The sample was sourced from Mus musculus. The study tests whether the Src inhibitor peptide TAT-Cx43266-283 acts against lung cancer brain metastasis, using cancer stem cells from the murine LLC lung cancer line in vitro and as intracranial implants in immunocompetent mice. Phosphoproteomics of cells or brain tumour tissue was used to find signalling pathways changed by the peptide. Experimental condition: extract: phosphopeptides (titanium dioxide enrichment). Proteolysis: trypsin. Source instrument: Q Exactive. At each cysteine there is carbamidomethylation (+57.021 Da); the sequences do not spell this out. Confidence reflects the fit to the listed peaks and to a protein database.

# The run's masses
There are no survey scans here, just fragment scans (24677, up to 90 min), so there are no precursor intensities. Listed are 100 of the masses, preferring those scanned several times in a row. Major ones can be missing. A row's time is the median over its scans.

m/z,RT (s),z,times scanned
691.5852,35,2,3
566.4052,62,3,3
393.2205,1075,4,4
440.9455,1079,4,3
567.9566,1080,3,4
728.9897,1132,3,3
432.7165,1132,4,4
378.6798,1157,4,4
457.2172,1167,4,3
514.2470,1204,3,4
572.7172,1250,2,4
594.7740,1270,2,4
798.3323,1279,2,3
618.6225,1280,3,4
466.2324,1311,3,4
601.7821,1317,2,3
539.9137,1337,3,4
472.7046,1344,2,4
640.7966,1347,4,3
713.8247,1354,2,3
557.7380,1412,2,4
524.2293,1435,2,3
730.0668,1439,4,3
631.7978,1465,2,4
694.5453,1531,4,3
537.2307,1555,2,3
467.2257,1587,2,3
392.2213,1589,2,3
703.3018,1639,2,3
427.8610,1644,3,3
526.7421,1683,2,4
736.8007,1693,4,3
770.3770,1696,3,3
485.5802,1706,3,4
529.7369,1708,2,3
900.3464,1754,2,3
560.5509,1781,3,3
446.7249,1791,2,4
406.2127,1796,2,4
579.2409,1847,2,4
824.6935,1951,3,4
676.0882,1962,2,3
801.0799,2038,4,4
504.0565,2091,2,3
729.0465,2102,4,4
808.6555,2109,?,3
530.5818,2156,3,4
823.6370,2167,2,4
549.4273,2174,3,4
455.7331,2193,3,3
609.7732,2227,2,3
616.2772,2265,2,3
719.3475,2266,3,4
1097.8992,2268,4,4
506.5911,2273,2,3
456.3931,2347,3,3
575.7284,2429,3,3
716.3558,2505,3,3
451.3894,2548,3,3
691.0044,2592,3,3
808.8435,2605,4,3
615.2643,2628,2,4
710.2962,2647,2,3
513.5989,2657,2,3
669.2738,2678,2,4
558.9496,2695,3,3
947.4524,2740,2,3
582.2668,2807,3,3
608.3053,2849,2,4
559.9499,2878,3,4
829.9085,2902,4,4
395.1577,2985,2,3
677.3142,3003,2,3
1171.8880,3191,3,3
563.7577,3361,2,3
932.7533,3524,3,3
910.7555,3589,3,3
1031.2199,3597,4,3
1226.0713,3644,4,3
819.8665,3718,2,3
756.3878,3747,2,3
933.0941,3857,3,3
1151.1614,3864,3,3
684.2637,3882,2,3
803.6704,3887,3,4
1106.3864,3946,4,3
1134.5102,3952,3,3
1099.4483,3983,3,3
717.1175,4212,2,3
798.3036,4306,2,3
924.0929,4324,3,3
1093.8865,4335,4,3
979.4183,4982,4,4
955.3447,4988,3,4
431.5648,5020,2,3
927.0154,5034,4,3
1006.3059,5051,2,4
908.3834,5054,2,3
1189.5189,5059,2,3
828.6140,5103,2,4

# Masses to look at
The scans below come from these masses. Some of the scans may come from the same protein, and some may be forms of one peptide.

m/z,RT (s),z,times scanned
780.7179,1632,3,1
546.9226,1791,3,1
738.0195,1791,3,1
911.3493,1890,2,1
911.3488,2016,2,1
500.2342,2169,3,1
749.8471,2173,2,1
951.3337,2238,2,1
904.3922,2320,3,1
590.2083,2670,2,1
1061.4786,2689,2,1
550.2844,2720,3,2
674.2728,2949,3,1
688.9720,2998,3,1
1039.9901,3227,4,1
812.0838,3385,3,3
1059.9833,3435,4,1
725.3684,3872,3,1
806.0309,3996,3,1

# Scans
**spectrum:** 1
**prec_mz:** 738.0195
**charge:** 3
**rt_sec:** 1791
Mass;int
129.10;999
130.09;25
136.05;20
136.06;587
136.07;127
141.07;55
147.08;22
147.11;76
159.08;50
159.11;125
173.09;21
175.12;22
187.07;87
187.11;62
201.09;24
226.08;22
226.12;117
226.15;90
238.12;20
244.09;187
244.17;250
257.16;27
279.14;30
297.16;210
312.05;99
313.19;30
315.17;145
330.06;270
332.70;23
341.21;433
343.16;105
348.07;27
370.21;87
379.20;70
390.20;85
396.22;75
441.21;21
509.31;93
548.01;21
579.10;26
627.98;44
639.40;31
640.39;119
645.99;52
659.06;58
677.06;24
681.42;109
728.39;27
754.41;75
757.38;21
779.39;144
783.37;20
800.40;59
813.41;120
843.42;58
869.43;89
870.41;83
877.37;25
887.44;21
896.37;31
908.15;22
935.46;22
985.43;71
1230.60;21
Possible sequences: {"ADGVKPQTNSTKN(+0.98)SSAIT(+79.97)SPK": "80%", "something else": "20%"}
From: Calcium/calmodulin-dependent protein kinase type II subunit beta (Camk2b, P28652), if the peptide is right
Ions assigned: {"147.11": "y1", "244.17": "y2", "783.37": "y7", "870.41": "y8", "985.43": "y9", "935.46": "y17++", "187.07": "b2", "244.09": "b3", "343.16": "b4", "129.10": "y1-H2O", "130.09": "y1-NH3", "226.15": "y2-H2O", "313.19": "y3-H2O", "887.44": "y9-H3PO4", "226.08": "b3-H2O", "779.39": "b8-H2O", "390.20": "b8-H2O++", "159.08": "a2", "315.17": "a4", "441.21": "int. PQTN"}

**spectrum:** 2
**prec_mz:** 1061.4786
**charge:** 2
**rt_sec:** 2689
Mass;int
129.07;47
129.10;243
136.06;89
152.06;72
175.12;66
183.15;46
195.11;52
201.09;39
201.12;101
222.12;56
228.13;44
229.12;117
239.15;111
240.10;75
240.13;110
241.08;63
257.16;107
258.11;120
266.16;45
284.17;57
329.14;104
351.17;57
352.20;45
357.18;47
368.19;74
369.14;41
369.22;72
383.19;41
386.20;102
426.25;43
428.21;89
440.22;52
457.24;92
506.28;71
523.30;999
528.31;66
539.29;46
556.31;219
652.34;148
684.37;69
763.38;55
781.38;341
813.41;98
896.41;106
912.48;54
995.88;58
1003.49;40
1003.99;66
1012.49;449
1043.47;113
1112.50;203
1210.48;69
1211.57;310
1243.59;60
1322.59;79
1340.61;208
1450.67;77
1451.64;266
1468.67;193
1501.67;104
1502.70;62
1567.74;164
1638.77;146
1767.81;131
Possible sequences: {"KQEAVQEVS(+79.97)FDEEPGPPR": "99%"}
From: Microtubule-associated serine/threonine-protein kinase 3 (Mast3, Q3U214)
Ions assigned: {"175.12": "y1", "369.22": "y3", "426.25": "y4", "523.30": "y5", "652.34": "y6", "781.38": "y7", "896.41": "y8", "1043.47": "y9", "1210.48": "y10", "257.16": "b2", "386.20": "b3", "457.24": "b4", "556.31": "b5", "684.37": "b6", "813.41": "b7", "912.48": "b8", "352.20": "y3-NH3", "506.28": "y5-NH3", "763.38": "y7-H2O", "1112.50": "y10-H3PO4", "1211.57": "y11-H3PO4", "1340.61": "y12-H3PO4", "1468.67": "y13-H3PO4", "1567.74": "y14-H3PO4", "1638.77": "y15-H3PO4", "1767.81": "y16-H3PO4", "239.15": "b2-H2O", "240.13": "b2-NH3", "368.19": "b3-H2O", "440.22": "b4-NH3", "539.29": "b5-NH3", "1243.59": "b11-H3PO4", "1501.67": "b13-H3PO4", "528.31": "a5", "1012.49": "precursor-H3PO4++", "195.11": "int. PP", "201.09": "int. EA", "201.12": "int. EV-CO", "228.13": "int. VQ", "229.12": "int. EV", "240.10": "int. QE-H2O", "258.11": "int. QE", "329.14": "int. QEA", "357.18": "int. VQE", "428.21": "int. QEAV"}

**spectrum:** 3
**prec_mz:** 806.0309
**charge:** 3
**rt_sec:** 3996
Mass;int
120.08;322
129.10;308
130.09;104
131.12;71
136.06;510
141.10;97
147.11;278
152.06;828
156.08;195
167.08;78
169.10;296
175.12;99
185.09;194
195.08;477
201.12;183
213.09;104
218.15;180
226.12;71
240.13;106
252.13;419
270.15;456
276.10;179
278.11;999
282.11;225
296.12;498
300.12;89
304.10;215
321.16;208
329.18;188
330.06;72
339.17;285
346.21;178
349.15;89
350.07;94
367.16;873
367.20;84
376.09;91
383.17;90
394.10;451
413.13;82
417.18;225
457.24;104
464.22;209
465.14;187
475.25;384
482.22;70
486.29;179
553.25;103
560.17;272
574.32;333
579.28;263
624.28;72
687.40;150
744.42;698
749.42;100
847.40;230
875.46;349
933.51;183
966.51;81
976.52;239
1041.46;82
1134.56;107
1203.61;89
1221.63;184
Possible sequences: {"(-17.03)-QTT(+79.97)APATMSTAASGTTMGLVEQAK": "55%", "(-17.03)-QT(+79.97)TAPATMSTAASGTTMGLVEQAK": "35%"}
From: Calcium/calmodulin-dependent protein kinase type II subunit beta (Camk2b, P28652)
Ions assigned (top candidate): {"147.11": "y1", "218.15": "y2", "346.21": "y3", "475.25": "y4", "574.32": "y5", "687.40": "y6", "744.42": "y7", "875.46": "y8", "976.52": "y9", "1134.56": "y11", "1221.63": "y12", "213.09": "b2", "394.10": "b3", "465.14": "b4", "129.10": "y1-H2O", "130.09": "y1-NH3", "201.12": "y2-NH3", "329.18": "y3-NH3", "457.24": "y4-H2O", "1203.61": "y12-H2O", "195.08": "b2-H2O", "296.12": "b3-H3PO4", "376.09": "b3-H2O", "367.16": "b4-H3PO4", "464.22": "b5-H3PO4", "185.09": "a2", "141.10": "int. AP-CO", "169.10": "int. AP", "240.13": "int. APA", "252.13": "int. PAT-H2O", "270.15": "int. PAT"}

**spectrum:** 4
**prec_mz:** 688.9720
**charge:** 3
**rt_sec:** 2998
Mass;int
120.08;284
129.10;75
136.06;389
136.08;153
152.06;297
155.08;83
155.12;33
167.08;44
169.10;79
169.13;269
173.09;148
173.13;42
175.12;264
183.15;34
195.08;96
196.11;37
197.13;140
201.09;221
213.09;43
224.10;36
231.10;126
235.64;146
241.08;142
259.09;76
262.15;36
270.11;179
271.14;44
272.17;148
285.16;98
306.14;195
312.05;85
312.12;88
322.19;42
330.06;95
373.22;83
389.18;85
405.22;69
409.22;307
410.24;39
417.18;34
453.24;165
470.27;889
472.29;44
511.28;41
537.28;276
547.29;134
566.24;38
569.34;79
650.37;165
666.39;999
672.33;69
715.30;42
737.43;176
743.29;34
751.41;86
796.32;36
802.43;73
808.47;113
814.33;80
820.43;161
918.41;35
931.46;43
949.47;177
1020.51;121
Possible sequences: {"AES(+79.97)FPGHSCGFAAPVPPTR": "65%", "AESFPGHS(+79.97)CGFAAPVPPTR": "30%"}
From: Rho GTPase-activating protein 32 (Arhgap32, Q811P8)
Ions assigned (top candidate): {"175.12": "y1", "373.22": "y3", "470.27": "y4", "235.64": "y4++", "569.34": "y5", "666.39": "y6", "737.43": "y7", "808.47": "y8", "201.09": "b2", "453.24": "y4-NH3", "270.11": "b3-H3PO4", "417.18": "b4-H3PO4", "173.09": "a2", "155.08": "int. PG", "169.10": "int. AP", "169.13": "int. PV-CO", "197.13": "int. PV", "120.08": "imm(F)"}

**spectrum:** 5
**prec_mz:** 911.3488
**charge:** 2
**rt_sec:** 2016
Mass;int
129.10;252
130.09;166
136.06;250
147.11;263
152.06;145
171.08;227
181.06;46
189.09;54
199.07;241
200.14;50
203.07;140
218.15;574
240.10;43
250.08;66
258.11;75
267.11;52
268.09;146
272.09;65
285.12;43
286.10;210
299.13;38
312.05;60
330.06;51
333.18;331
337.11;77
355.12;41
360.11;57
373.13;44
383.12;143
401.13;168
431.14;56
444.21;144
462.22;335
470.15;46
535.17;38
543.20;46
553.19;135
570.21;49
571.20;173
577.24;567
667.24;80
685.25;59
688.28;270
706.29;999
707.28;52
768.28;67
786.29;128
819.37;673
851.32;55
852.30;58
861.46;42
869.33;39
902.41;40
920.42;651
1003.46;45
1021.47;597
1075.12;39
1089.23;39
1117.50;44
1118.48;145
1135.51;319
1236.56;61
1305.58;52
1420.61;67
Possible sequences: {"ESSDS(+79.97)TNTTIEDEDAK": "35%", "ES(+79.97)SDSTNTTIEDEDAK": "30%", "ESS(+79.97)DSTNTTIEDEDAK": "30%"}
From: Calcium/calmodulin-dependent protein kinase type II subunit beta (Camk2b, P28652)
Ions assigned (top candidate): {"147.11": "y1", "218.15": "y2", "333.18": "y3", "462.22": "y4", "577.24": "y5", "706.29": "y6", "819.37": "y7", "920.42": "y8", "1021.47": "y9", "1135.51": "y10", "1236.56": "y11", "129.10": "y1-H2O", "130.09": "y1-NH3", "200.14": "y2-H2O", "444.21": "y4-H2O", "688.28": "y6-H2O", "902.41": "y8-H2O", "1003.46": "y9-H2O", "1117.50": "y10-H2O", "1118.48": "y10-NH3", "1305.58": "y12-H3PO4", "1420.61": "y13-H3PO4", "199.07": "b2-H2O", "286.10": "b3-H2O", "401.13": "b4-H2O", "189.09": "a2", "203.07": "int. SD", "360.11": "int. DED"}

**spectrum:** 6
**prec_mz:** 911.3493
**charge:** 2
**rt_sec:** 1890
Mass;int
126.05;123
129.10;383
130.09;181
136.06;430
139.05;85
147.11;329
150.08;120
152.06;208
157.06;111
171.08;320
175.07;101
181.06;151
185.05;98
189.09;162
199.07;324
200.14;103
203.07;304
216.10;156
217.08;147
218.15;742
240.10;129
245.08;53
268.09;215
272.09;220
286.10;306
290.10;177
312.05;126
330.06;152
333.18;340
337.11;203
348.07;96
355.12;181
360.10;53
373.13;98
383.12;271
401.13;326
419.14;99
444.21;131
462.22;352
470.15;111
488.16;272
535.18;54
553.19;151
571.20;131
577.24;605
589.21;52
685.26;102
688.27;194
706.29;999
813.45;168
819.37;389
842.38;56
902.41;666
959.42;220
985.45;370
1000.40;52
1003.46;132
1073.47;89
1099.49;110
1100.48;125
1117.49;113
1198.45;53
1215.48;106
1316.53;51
Possible sequences: {"ESSDSTNTT(+79.97)IEDEDAK": "60%", "ESSDSTNT(+79.97)TIEDEDAK": "35%"}
From: Calcium/calmodulin-dependent protein kinase type II subunit beta (Camk2b, P28652)
Ions assigned (top candidate): {"147.11": "y1", "218.15": "y2", "333.18": "y3", "462.22": "y4", "577.24": "y5", "706.29": "y6", "819.37": "y7", "1215.48": "y10", "1316.53": "y11", "217.08": "b2", "419.14": "b4", "129.10": "y1-H2O", "130.09": "y1-NH3", "200.14": "y2-H2O", "444.21": "y4-H2O", "688.27": "y6-H2O", "902.41": "y8-H3PO4", "1003.46": "y9-H3PO4", "1117.49": "y10-H3PO4", "1198.45": "y10-NH3", "199.07": "b2-H2O", "286.10": "b3-H2O", "401.13": "b4-H2O", "488.16": "b5-H2O", "589.21": "b6-H2O", "189.09": "a2", "157.06": "int. SS-H2O", "175.07": "int. SS", "185.05": "int. SD-H2O", "203.07": "int. SD", "216.10": "int. TN", "245.08": "int. ED", "272.09": "int. SSD-H2O", "290.10": "int. SSD", "360.10": "int. DED"}

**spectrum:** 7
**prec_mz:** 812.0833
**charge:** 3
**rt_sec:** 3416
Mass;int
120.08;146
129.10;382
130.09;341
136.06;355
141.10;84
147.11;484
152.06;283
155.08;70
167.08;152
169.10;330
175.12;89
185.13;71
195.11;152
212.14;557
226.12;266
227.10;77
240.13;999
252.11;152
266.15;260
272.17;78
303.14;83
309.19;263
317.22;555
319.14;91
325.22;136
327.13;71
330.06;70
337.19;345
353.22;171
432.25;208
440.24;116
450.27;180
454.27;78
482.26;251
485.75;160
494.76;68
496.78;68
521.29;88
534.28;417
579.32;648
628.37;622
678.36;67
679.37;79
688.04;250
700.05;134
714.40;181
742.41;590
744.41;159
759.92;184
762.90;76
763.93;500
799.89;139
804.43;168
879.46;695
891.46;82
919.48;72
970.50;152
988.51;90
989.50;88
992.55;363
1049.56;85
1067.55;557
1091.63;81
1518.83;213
Possible sequences: {"GS(+79.97)LPPAALEPQTTVIHNPVDGIK": "99%"}
From: Calcium/calmodulin-dependent protein kinase type II subunit beta (Camk2b, P28652)
Ions assigned: {"147.11": "y1", "317.22": "y3", "432.25": "y4", "628.37": "y6", "742.41": "y7", "879.46": "y8", "440.24": "y8++", "992.55": "y9", "496.78": "y9++", "1091.63": "y10", "1518.83": "y14", "759.92": "y14++", "129.10": "y1-H2O", "130.09": "y1-NH3", "240.13": "b3-H3PO4", "337.19": "b4-H3PO4", "266.15": "int. PPA", "353.22": "int. PAAL", "450.27": "int. PPAAL", "579.32": "int. PPAALE"}

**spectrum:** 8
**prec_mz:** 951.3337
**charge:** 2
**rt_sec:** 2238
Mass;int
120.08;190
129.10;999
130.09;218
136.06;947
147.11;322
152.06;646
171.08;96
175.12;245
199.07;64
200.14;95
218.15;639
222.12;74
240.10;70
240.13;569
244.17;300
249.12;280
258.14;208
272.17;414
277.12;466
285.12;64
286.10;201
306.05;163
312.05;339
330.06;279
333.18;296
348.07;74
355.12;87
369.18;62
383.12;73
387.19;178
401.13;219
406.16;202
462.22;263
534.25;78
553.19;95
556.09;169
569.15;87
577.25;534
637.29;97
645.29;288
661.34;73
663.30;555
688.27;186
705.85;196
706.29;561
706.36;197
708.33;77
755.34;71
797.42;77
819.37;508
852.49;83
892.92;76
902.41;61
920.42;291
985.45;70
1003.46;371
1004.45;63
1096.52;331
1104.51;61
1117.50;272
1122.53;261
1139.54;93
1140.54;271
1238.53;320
Possible sequences: {"ES(+79.97)SDSTNT(+79.97)TIEDEDAK": "30%", "ESS(+79.97)DSTNT(+79.97)TIEDEDAK": "25%", "ESSDS(+79.97)TNT(+79.97)TIEDEDAK": "25%", "ESSDST(+79.97)NT(+79.97)TIEDEDAK": "5%", "something else": "15%"}
From: Calcium/calmodulin-dependent protein kinase type II subunit beta (Camk2b, P28652)
Ions assigned (top candidate): {"147.11": "y1", "218.15": "y2", "333.18": "y3", "462.22": "y4", "577.25": "y5", "706.29": "y6", "819.37": "y7", "920.42": "y8", "129.10": "y1-H2O", "130.09": "y1-NH3", "200.14": "y2-H2O", "688.27": "y6-H2O", "902.41": "y8-H2O", "1003.46": "y9-H3PO4", "1117.50": "y10-H3PO4", "199.07": "b2-H3PO4", "286.10": "b3-H3PO4", "401.13": "b4-H3PO4"}

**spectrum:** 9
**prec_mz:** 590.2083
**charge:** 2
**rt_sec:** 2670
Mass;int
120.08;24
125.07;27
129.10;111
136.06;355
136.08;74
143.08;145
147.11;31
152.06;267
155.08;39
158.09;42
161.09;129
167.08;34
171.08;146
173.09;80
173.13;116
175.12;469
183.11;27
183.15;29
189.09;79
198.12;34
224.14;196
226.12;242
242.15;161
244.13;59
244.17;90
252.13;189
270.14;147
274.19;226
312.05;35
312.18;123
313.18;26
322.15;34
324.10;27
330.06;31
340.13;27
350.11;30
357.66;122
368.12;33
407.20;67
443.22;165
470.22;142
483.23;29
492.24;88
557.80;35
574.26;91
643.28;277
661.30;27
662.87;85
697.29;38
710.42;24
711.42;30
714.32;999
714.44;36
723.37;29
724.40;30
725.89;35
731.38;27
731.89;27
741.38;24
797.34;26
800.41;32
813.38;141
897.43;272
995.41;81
Possible sequences: {"S(+79.97)TVAS(+79.97)MMHR": "70%", "ST(+79.97)VAS(+79.97)MMHR": "25%"}
From: Calcium/calmodulin-dependent protein kinase type II subunit beta (Camk2b, P28652) (or a close relative)
Ions assigned (top candidate): {"175.12": "y1", "312.18": "y2", "443.22": "y3", "574.26": "y4", "368.12": "b3", "158.09": "y1-NH3", "643.28": "y5-H3PO4", "322.15": "y5-H3PO4++", "714.32": "y6-H3PO4", "357.66": "y6-H3PO4++", "407.20": "y7-H3PO4++", "171.08": "b2-H3PO4", "270.14": "b3-H3PO4", "350.11": "b3-H2O", "340.13": "a3"}

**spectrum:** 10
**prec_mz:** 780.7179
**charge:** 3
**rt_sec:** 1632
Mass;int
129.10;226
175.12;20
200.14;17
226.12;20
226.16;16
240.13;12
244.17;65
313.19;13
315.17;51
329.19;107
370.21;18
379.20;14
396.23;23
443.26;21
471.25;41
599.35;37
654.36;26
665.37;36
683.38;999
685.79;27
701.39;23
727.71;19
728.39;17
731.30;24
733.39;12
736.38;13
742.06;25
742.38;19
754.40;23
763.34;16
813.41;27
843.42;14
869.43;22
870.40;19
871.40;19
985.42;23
Possible sequences: {"KADGVKPQTNSTKN(+0.98)SS(+79.97)AITSPK": "75%", "KADGVKPQTN(+0.98)STKNSS(+79.97)AITSPK": "10%", "something else": "15%"}
From: Calcium/calmodulin-dependent protein kinase type II subunit beta (Camk2b, P28652)
Ions assigned (top candidate): {"244.17": "y2", "870.40": "y8", "985.42": "y9", "871.40": "y16++", "200.14": "b2", "315.17": "b3", "471.25": "b5", "599.35": "b6", "129.10": "y1-H2O", "226.16": "y2-H2O", "313.19": "y3-H2O", "443.26": "a5"}

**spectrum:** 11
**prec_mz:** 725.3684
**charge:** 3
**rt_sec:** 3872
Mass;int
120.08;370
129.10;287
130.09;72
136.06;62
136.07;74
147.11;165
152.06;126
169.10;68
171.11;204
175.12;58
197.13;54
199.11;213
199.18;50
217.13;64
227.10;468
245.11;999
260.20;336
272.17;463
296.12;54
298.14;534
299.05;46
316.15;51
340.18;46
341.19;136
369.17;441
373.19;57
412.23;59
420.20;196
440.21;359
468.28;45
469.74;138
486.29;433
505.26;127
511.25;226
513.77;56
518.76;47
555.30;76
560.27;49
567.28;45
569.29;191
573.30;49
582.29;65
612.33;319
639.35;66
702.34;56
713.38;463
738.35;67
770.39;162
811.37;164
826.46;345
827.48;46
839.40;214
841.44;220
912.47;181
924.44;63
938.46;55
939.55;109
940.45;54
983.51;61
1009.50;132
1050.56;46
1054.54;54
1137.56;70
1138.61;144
Possible sequences: {"TPFQVEHVAQLLTGS(+79.97)PELK": "98%"}
From: m7GpppX diphosphatase (Dcps, Q9DAR7)
Ions assigned: {"147.11": "y1", "260.20": "y2", "486.29": "y4", "811.37": "y7", "924.44": "y8", "199.11": "b2", "573.30": "b5", "702.34": "b6", "839.40": "b7", "420.20": "b7++", "938.46": "b8", "469.74": "b8++", "1009.50": "b9", "505.26": "b9++", "1137.56": "b10", "569.29": "b10++", "129.10": "y1-H2O", "130.09": "y1-NH3", "468.28": "y4-H2O", "612.33": "y6-H3PO4", "713.38": "y7-H3PO4", "826.46": "y8-H3PO4", "939.55": "y9-H3PO4", "555.30": "b5-H2O", "171.11": "a2", "227.10": "int. PE", "340.18": "int. PEL", "373.19": "int. PFQ", "738.35": "int. PFQVEH", "120.08": "imm(F)"}

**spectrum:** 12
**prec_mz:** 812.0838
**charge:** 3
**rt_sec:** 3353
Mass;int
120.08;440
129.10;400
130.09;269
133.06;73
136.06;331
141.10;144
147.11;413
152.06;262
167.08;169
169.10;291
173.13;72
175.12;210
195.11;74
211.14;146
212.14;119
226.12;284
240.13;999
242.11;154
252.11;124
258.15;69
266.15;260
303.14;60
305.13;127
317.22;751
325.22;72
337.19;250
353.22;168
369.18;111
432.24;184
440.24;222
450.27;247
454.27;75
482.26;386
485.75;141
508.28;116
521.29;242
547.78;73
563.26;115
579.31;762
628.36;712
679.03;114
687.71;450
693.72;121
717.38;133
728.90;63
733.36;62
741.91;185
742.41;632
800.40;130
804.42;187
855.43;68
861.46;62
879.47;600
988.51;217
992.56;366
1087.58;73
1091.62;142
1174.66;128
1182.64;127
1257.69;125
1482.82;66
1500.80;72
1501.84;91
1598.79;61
Same precursor as scan 7. A modification may sit on another residue here, which would move the fragments between the two sites. Recurring here: that scan's y3, y4, y6, y7, y8, y8++, y9 and y10.
Possible sequences: {"GSLPPAALEPQTT(+79.97)VIHNPVDGIK": "65%", "GSLPPAALEPQT(+79.97)TVIHNPVDGIK": "30%"}
From: Calcium/calmodulin-dependent protein kinase type II subunit beta (Camk2b, P28652)
Ions assigned (top candidate): {"147.11": "y1", "317.22": "y3", "432.24": "y4", "628.36": "y6", "742.41": "y7", "879.47": "y8", "440.24": "y8++", "992.56": "y9", "1091.62": "y10", "1598.79": "y14", "258.15": "b3", "129.10": "y1-H2O", "130.09": "y1-NH3", "861.46": "y8-H2O", "1174.66": "y11-H3PO4", "1500.80": "y14-H3PO4", "240.13": "b3-H2O", "337.19": "b4-H2O", "141.10": "int. PA-CO", "169.10": "int. PA", "195.11": "int. PP", "211.14": "int. LP", "226.12": "int. PQ", "252.11": "int. HN", "266.15": "int. PPA", "353.22": "int. PAAL", "369.18": "int. PVDG", "450.27": "int. PPAAL", "482.26": "int. PAALE", "579.31": "int. PPAALE"}

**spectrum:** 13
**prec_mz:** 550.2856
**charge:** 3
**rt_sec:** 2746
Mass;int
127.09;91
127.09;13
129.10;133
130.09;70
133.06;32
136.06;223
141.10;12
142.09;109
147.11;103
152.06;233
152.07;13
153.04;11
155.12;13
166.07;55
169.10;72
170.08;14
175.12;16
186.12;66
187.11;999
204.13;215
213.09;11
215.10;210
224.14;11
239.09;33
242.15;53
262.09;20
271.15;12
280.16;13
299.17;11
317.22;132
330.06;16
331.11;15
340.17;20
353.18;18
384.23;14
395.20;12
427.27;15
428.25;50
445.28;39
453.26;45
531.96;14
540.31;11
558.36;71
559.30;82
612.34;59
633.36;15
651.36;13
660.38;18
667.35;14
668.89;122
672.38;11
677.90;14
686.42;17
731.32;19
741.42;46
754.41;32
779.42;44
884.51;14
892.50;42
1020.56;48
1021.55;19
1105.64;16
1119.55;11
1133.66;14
Possible sequences: {"DVINRS(+79.97)PTQLQLGK": "98%"}
From: Rho GTPase-activating protein 32 (Arhgap32, Q811P8)
Ions assigned: {"147.11": "y1", "204.13": "y2", "317.22": "y3", "445.28": "y4", "558.36": "y5", "686.42": "y6", "884.51": "y8", "215.10": "b2", "129.10": "y1-H2O", "130.09": "y1-NH3", "186.12": "y2-H2O", "427.27": "y4-H2O", "428.25": "y4-NH3", "612.34": "y11-H3PO4++", "668.89": "y12-H3PO4++", "667.35": "b6-H3PO4", "187.11": "a2", "242.15": "int. QL", "271.15": "int. NR", "299.17": "int. QLG"}

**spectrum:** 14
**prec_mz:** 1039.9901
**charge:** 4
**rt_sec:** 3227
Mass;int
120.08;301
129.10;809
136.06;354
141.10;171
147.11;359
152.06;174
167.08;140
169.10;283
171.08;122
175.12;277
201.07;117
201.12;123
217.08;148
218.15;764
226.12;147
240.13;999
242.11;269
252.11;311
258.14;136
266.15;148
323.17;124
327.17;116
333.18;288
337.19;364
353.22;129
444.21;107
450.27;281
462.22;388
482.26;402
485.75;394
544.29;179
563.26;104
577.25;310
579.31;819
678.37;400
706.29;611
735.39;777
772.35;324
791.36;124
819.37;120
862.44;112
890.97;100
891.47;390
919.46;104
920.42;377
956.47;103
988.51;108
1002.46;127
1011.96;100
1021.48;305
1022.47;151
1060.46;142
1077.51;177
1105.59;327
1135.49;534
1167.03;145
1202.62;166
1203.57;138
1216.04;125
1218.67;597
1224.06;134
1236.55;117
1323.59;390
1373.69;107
Possible sequences: {"GSLPPAALEPQTTVIHNPVDGIKES(+79.97)SDSTNTTIEDEDAK": "55%", "GSLPPAALEPQTTVIHNPVDGIKESS(+79.97)DSTNTTIEDEDAK": "25%", "something else": "20%"}
From: Calcium/calmodulin-dependent protein kinase type II subunit beta (Camk2b, P28652), if the peptide is right
Ions assigned (top candidate): {"147.11": "y1", "218.15": "y2", "333.18": "y3", "462.22": "y4", "577.25": "y5", "706.29": "y6", "819.37": "y7", "920.42": "y8", "1236.55": "y11", "1323.59": "y12", "1060.46": "y19++", "258.14": "b3", "129.10": "y1-H2O", "201.12": "y2-NH3", "444.21": "y4-H2O", "1167.03": "y22-H3PO4++", "1224.06": "y23-H3PO4++", "240.13": "b3-H2O", "337.19": "b4-H2O", "266.15": "int. PPA", "327.17": "int. PQT", "353.22": "int. PAAL", "450.27": "int. PPAAL", "482.26": "int. PAALE", "579.31": "int. PPAALE"}

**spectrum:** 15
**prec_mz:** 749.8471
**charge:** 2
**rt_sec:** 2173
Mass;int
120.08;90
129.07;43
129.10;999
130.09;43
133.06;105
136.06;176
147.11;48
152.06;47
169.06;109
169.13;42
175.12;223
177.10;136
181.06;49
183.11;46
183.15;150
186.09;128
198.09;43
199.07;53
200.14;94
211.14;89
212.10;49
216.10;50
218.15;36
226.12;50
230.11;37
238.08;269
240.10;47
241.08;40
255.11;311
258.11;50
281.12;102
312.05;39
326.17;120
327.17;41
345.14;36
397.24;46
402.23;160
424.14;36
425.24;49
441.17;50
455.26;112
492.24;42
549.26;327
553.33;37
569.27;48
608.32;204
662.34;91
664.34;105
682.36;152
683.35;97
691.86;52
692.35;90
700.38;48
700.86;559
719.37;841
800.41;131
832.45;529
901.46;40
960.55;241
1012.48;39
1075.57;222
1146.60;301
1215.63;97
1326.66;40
Possible sequences: {"GQS(+79.97)ADKLGLGTSER": "99%"}
From: Microtubule-associated serine/threonine-protein kinase 3 (Mast3, Q3U214)
Ions assigned: {"175.12": "y1", "492.24": "y4", "549.26": "y5", "662.34": "y6", "719.37": "y7", "832.45": "y8", "960.55": "y9", "1075.57": "y10", "1146.60": "y11", "186.09": "b2", "1215.63": "y12-H3PO4", "608.32": "y12-H3PO4++", "169.06": "b2-NH3", "255.11": "b3-H3PO4", "441.17": "b5-H3PO4", "569.27": "b6-H3PO4", "682.36": "b7-H3PO4", "700.86": "precursor-H3PO4++"}

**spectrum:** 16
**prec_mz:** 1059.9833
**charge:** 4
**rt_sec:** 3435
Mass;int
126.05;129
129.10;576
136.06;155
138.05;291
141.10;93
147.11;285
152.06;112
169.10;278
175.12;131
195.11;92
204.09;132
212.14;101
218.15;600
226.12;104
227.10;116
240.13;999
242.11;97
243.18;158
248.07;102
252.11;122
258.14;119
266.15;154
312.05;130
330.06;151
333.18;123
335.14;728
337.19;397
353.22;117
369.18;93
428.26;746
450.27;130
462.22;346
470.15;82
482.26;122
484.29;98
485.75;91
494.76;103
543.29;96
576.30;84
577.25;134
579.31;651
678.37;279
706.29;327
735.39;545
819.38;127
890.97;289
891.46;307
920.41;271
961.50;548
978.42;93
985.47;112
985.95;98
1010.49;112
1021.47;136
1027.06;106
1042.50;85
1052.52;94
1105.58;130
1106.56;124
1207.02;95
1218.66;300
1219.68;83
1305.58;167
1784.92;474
Possible sequences: {"GS(+79.97)LPPAALEPQTTVIHNPVDGIKESSDS(+79.97)TNTTIEDEDAK": "15%", "GSLPPAALEPQTTVIHNPVDGIKES(+79.97)SDS(+79.97)TNTTIEDEDAK": "10%", "GSLPPAALEPQTTVIHNPVDGIKESS(+79.97)DS(+79.97)TNTTIEDEDAK": "10%", "GS(+79.97)LPPAALEPQTTVIHNPVDGIKESSDST(+79.97)NTTIEDEDAK": "10%", "something else": "55%"}
From: Calcium/calmodulin-dependent protein kinase type II subunit beta (Camk2b, P28652), if the peptide is right
Ions assigned (top candidate): {"147.11": "y1", "218.15": "y2", "333.18": "y3", "462.22": "y4", "577.25": "y5", "706.29": "y6", "819.38": "y7", "920.41": "y8", "1021.47": "y9", "129.10": "y1-H2O", "1305.58": "y12-H3PO4", "1207.02": "y22-H2O++", "240.13": "b3-H3PO4", "337.19": "b4-H3PO4", "266.15": "int. PPA", "353.22": "int. PAAL", "369.18": "int. PVDG", "579.31": "int. PPAALE"}

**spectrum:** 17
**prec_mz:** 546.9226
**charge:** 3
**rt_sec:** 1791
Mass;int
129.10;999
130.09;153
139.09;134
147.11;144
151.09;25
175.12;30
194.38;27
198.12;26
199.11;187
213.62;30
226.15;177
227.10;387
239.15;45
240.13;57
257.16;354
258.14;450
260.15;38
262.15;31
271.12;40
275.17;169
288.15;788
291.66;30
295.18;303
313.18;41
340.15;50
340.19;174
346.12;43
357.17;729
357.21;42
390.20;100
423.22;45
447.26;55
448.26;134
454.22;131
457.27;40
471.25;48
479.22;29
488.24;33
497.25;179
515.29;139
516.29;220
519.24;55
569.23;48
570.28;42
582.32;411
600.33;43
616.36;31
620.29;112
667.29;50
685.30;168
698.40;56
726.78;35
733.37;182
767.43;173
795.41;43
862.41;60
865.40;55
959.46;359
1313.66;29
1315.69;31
Possible sequences: {"RMS(+79.97)PKPELTEDQK": "99%"}
From: Centrin-2 (Cetn2, Q9R1K9)
Ions assigned: {"147.11": "y1", "275.17": "y2", "390.20": "y3", "519.24": "y4", "620.29": "y5", "733.37": "y6", "862.41": "y7", "959.46": "y8", "288.15": "b2", "129.10": "y1-H2O", "130.09": "y1-NH3", "257.16": "y2-H2O", "258.14": "y2-NH3", "271.12": "b2-NH3", "357.17": "b3-H3PO4", "454.22": "b4-H3PO4", "582.32": "b5-H3PO4", "291.66": "b5-H3PO4++", "340.19": "b6-H3PO4++", "260.15": "a2", "199.11": "int. PE-CO", "226.15": "int. PK", "227.10": "int. PE", "346.12": "int. TED", "570.28": "int. PELTE", "685.30": "int. PELTED"}

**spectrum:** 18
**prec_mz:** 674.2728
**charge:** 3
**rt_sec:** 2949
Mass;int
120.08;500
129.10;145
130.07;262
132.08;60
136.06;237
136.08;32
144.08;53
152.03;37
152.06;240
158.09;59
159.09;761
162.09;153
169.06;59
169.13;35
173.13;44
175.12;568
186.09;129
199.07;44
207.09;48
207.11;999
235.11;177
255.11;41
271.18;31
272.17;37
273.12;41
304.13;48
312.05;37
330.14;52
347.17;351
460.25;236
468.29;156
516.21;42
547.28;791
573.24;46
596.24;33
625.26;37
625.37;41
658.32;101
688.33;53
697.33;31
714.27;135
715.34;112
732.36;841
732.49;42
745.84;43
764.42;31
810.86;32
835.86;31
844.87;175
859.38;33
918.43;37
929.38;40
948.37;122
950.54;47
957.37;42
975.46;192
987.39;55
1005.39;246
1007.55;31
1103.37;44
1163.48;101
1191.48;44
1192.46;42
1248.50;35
Possible sequences: {"SFS(+79.97)EDREDGWGQSLGDR": "99%"}
From: Microtubule-associated serine/threonine-protein kinase 3 (Mast3, Q3U214)
Ions assigned: {"175.12": "y1", "347.17": "y3", "460.25": "y4", "547.28": "y5", "732.36": "y7", "975.46": "y9", "688.33": "y12++", "745.84": "y13++", "235.11": "b2", "1103.37": "b9", "158.09": "y1-NH3", "273.12": "y2-NH3", "330.14": "y3-NH3", "658.32": "y6-NH3", "715.34": "y7-NH3", "844.87": "y15-H3PO4++", "304.13": "b3-H3PO4", "948.37": "b8-H3PO4", "1005.39": "b9-H3PO4", "1191.48": "b10-H3PO4", "596.24": "b10-H3PO4++", "1248.50": "b11-H3PO4", "207.11": "a2", "186.09": "int. GQ", "516.21": "int. DRED", "120.08": "imm(F)", "159.09": "imm(W)"}

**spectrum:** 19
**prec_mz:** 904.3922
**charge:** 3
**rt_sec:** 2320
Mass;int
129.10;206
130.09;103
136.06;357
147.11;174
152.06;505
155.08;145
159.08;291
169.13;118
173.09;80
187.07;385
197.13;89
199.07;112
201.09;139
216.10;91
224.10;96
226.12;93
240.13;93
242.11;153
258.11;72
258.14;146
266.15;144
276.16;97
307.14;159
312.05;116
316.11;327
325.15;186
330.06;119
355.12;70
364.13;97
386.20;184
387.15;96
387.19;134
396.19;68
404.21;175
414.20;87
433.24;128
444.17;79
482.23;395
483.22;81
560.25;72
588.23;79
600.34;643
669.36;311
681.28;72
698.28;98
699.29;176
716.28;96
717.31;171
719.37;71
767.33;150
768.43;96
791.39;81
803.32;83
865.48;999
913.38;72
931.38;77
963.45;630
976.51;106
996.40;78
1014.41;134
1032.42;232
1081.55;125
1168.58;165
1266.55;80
Possible sequences: {"DAEAGGSQSQTPGSTASSEPVS(+79.97)PVQEK": "99%"}
From: Rho GTPase-activating protein 32 (Arhgap32, Q811P8)
Ions assigned: {"147.11": "y1", "276.16": "y2", "404.21": "y3", "600.34": "y5", "767.33": "y6", "963.45": "y8", "482.23": "y8++", "1266.55": "y11", "187.07": "b2", "316.11": "b3", "387.15": "b4", "444.17": "b5", "588.23": "b7", "716.28": "b8", "803.32": "b9", "931.38": "b10", "1032.42": "b11", "129.10": "y1-H2O", "130.09": "y1-NH3", "258.14": "y2-H2O", "386.20": "y3-H2O", "387.19": "y3-NH3", "669.36": "y6-H3PO4", "768.43": "y7-H3PO4", "865.48": "y8-H3PO4", "433.24": "y8-H3PO4++", "1081.55": "y10-H3PO4", "1168.58": "y11-H3PO4", "791.39": "y16-H3PO4++", "698.28": "b8-H2O", "1014.41": "b11-H2O", "159.08": "a2", "155.08": "int. PG", "169.13": "int. PV-CO", "173.09": "int. TA", "197.13": "int. PV", "201.09": "int. AE", "216.10": "int. SQ", "224.10": "int. PGS-H2O", "242.11": "int. PGS", "258.11": "int. QE", "364.13": "int. PVS(+79.97)", "414.20": "int. SQTP", "560.25": "int. PVS(+79.97)PV"}

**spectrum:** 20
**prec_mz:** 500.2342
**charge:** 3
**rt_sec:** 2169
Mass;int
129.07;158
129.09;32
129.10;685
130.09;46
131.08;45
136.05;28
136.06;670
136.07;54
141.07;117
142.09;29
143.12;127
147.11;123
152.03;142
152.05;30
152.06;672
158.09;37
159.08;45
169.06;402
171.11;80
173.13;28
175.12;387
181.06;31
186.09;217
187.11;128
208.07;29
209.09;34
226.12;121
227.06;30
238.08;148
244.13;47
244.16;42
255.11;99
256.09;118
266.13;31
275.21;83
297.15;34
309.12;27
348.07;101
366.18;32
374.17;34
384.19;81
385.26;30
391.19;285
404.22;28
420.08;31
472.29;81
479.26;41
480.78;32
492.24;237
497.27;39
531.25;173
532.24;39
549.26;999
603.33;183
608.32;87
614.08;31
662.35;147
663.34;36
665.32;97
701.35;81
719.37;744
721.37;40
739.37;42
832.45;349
Same neutral mass as scan 15, at another charge and at about the same time. The peaks in common include that scan's b2, y1, y4, y5, y6, y7 and y8.
Possible sequences: {"GQS(+79.97)ADKLGLGTSER": "99%"}
From: Microtubule-associated serine/threonine-protein kinase 3 (Mast3, Q3U214)
Ions assigned: {"175.12": "y1", "391.19": "y3", "492.24": "y4", "549.26": "y5", "662.35": "y6", "719.37": "y7", "832.45": "y8", "480.78": "y9++", "186.09": "b2", "374.17": "y3-NH3", "531.25": "y5-H2O", "266.13": "y5-H2O++", "701.35": "y7-H2O", "608.32": "y12-H3PO4++", "169.06": "b2-NH3", "255.11": "b3-H3PO4", "739.37": "b8-H3PO4", "158.09": "a2", "131.08": "int. GT-CO", "141.07": "int. GT-H2O", "143.12": "int. LG-CO", "159.08": "int. GT", "171.11": "int. LG", "244.13": "int. DK"}

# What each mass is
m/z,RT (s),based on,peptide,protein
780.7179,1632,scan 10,KADGVKPQTNSTKN(+0.98)SS(+79.97)AITSPK (uncertain),Camk2b
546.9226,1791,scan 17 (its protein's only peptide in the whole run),RMS(+79.97)PKPELTEDQK,Cetn2 (rests on one peptide)
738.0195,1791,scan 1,ADGVKPQTNSTKN(+0.98)SSAIT(+79.97)SPK (uncertain),"Camk2b, if the peptide is right"
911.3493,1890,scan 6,ESSDSTNTT(+79.97)IEDEDAK (site uncertain),Camk2b
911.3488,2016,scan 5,ESSDS(+79.97)TNTTIEDEDAK (site uncertain),Camk2b
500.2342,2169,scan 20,GQS(+79.97)ADKLGLGTSER,Mast3
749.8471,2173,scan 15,GQS(+79.97)ADKLGLGTSER,Mast3
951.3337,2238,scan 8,ES(+79.97)SDSTNT(+79.97)TIEDEDAK (site uncertain),Camk2b
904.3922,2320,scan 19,DAEAGGSQSQTPGSTASSEPVS(+79.97)PVQEK,Arhgap32
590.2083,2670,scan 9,S(+79.97)TVAS(+79.97)MMHR (site uncertain),Camk2b (or a close relative)
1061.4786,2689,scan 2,KQEAVQEVS(+79.97)FDEEPGPPR,Mast3
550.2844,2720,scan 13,DVINRS(+79.97)PTQLQLGK,Arhgap32
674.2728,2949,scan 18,SFS(+79.97)EDREDGWGQSLGDR,Mast3
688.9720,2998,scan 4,AES(+79.97)FPGHSCGFAAPVPPTR (site uncertain),Arhgap32
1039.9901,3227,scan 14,GSLPPAALEPQTTVIHNPVDGIKES(+79.97)SDSTNTTIEDEDAK (uncertain),"Camk2b, if the peptide is right"
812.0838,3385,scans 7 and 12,GS(+79.97)LPPAALEPQTTVIHNPVDGIK,Camk2b
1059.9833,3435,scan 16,GS(+79.97)LPPAALEPQTTVIHNPVDGIKESSDS(+79.97)TNTTIEDEDAK (only a guess),"Camk2b, if the peptide is right"
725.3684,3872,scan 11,TPFQVEHVAQLLTGS(+79.97)PELK,Dcps
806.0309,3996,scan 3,(-17.03)-QTT(+79.97)APATMSTAASGTTMGLVEQAK (site uncertain),Camk2b

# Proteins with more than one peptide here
- Scans 2, 15, 18 and 20: 3 peptides of Microtubule-associated serine/threonine-protein kinase 3 (Mast3, Q3U214). These scans cover residues 748-764, 1235-1248 and 1281-1298 of its 1321 residues.
- Scans 3, 5, 6, 7, 8, 9, 10 and 12: 5 peptides of Calcium/calmodulin-dependent protein kinase type II subunit beta (Camk2b, P28652). These scans cover residues 276-284, 319-342 and 348-408 of its 542 residues. 1 of the peptides could also come from a close relative. Scans 1, 14 and 16 may belong here too.
- Scans 4, 13 and 19: 3 peptides of Rho GTPase-activating protein 32 (Arhgap32, Q811P8). These scans cover residues 835-861, 947-960 and 1403-1421 of its 2089 residues.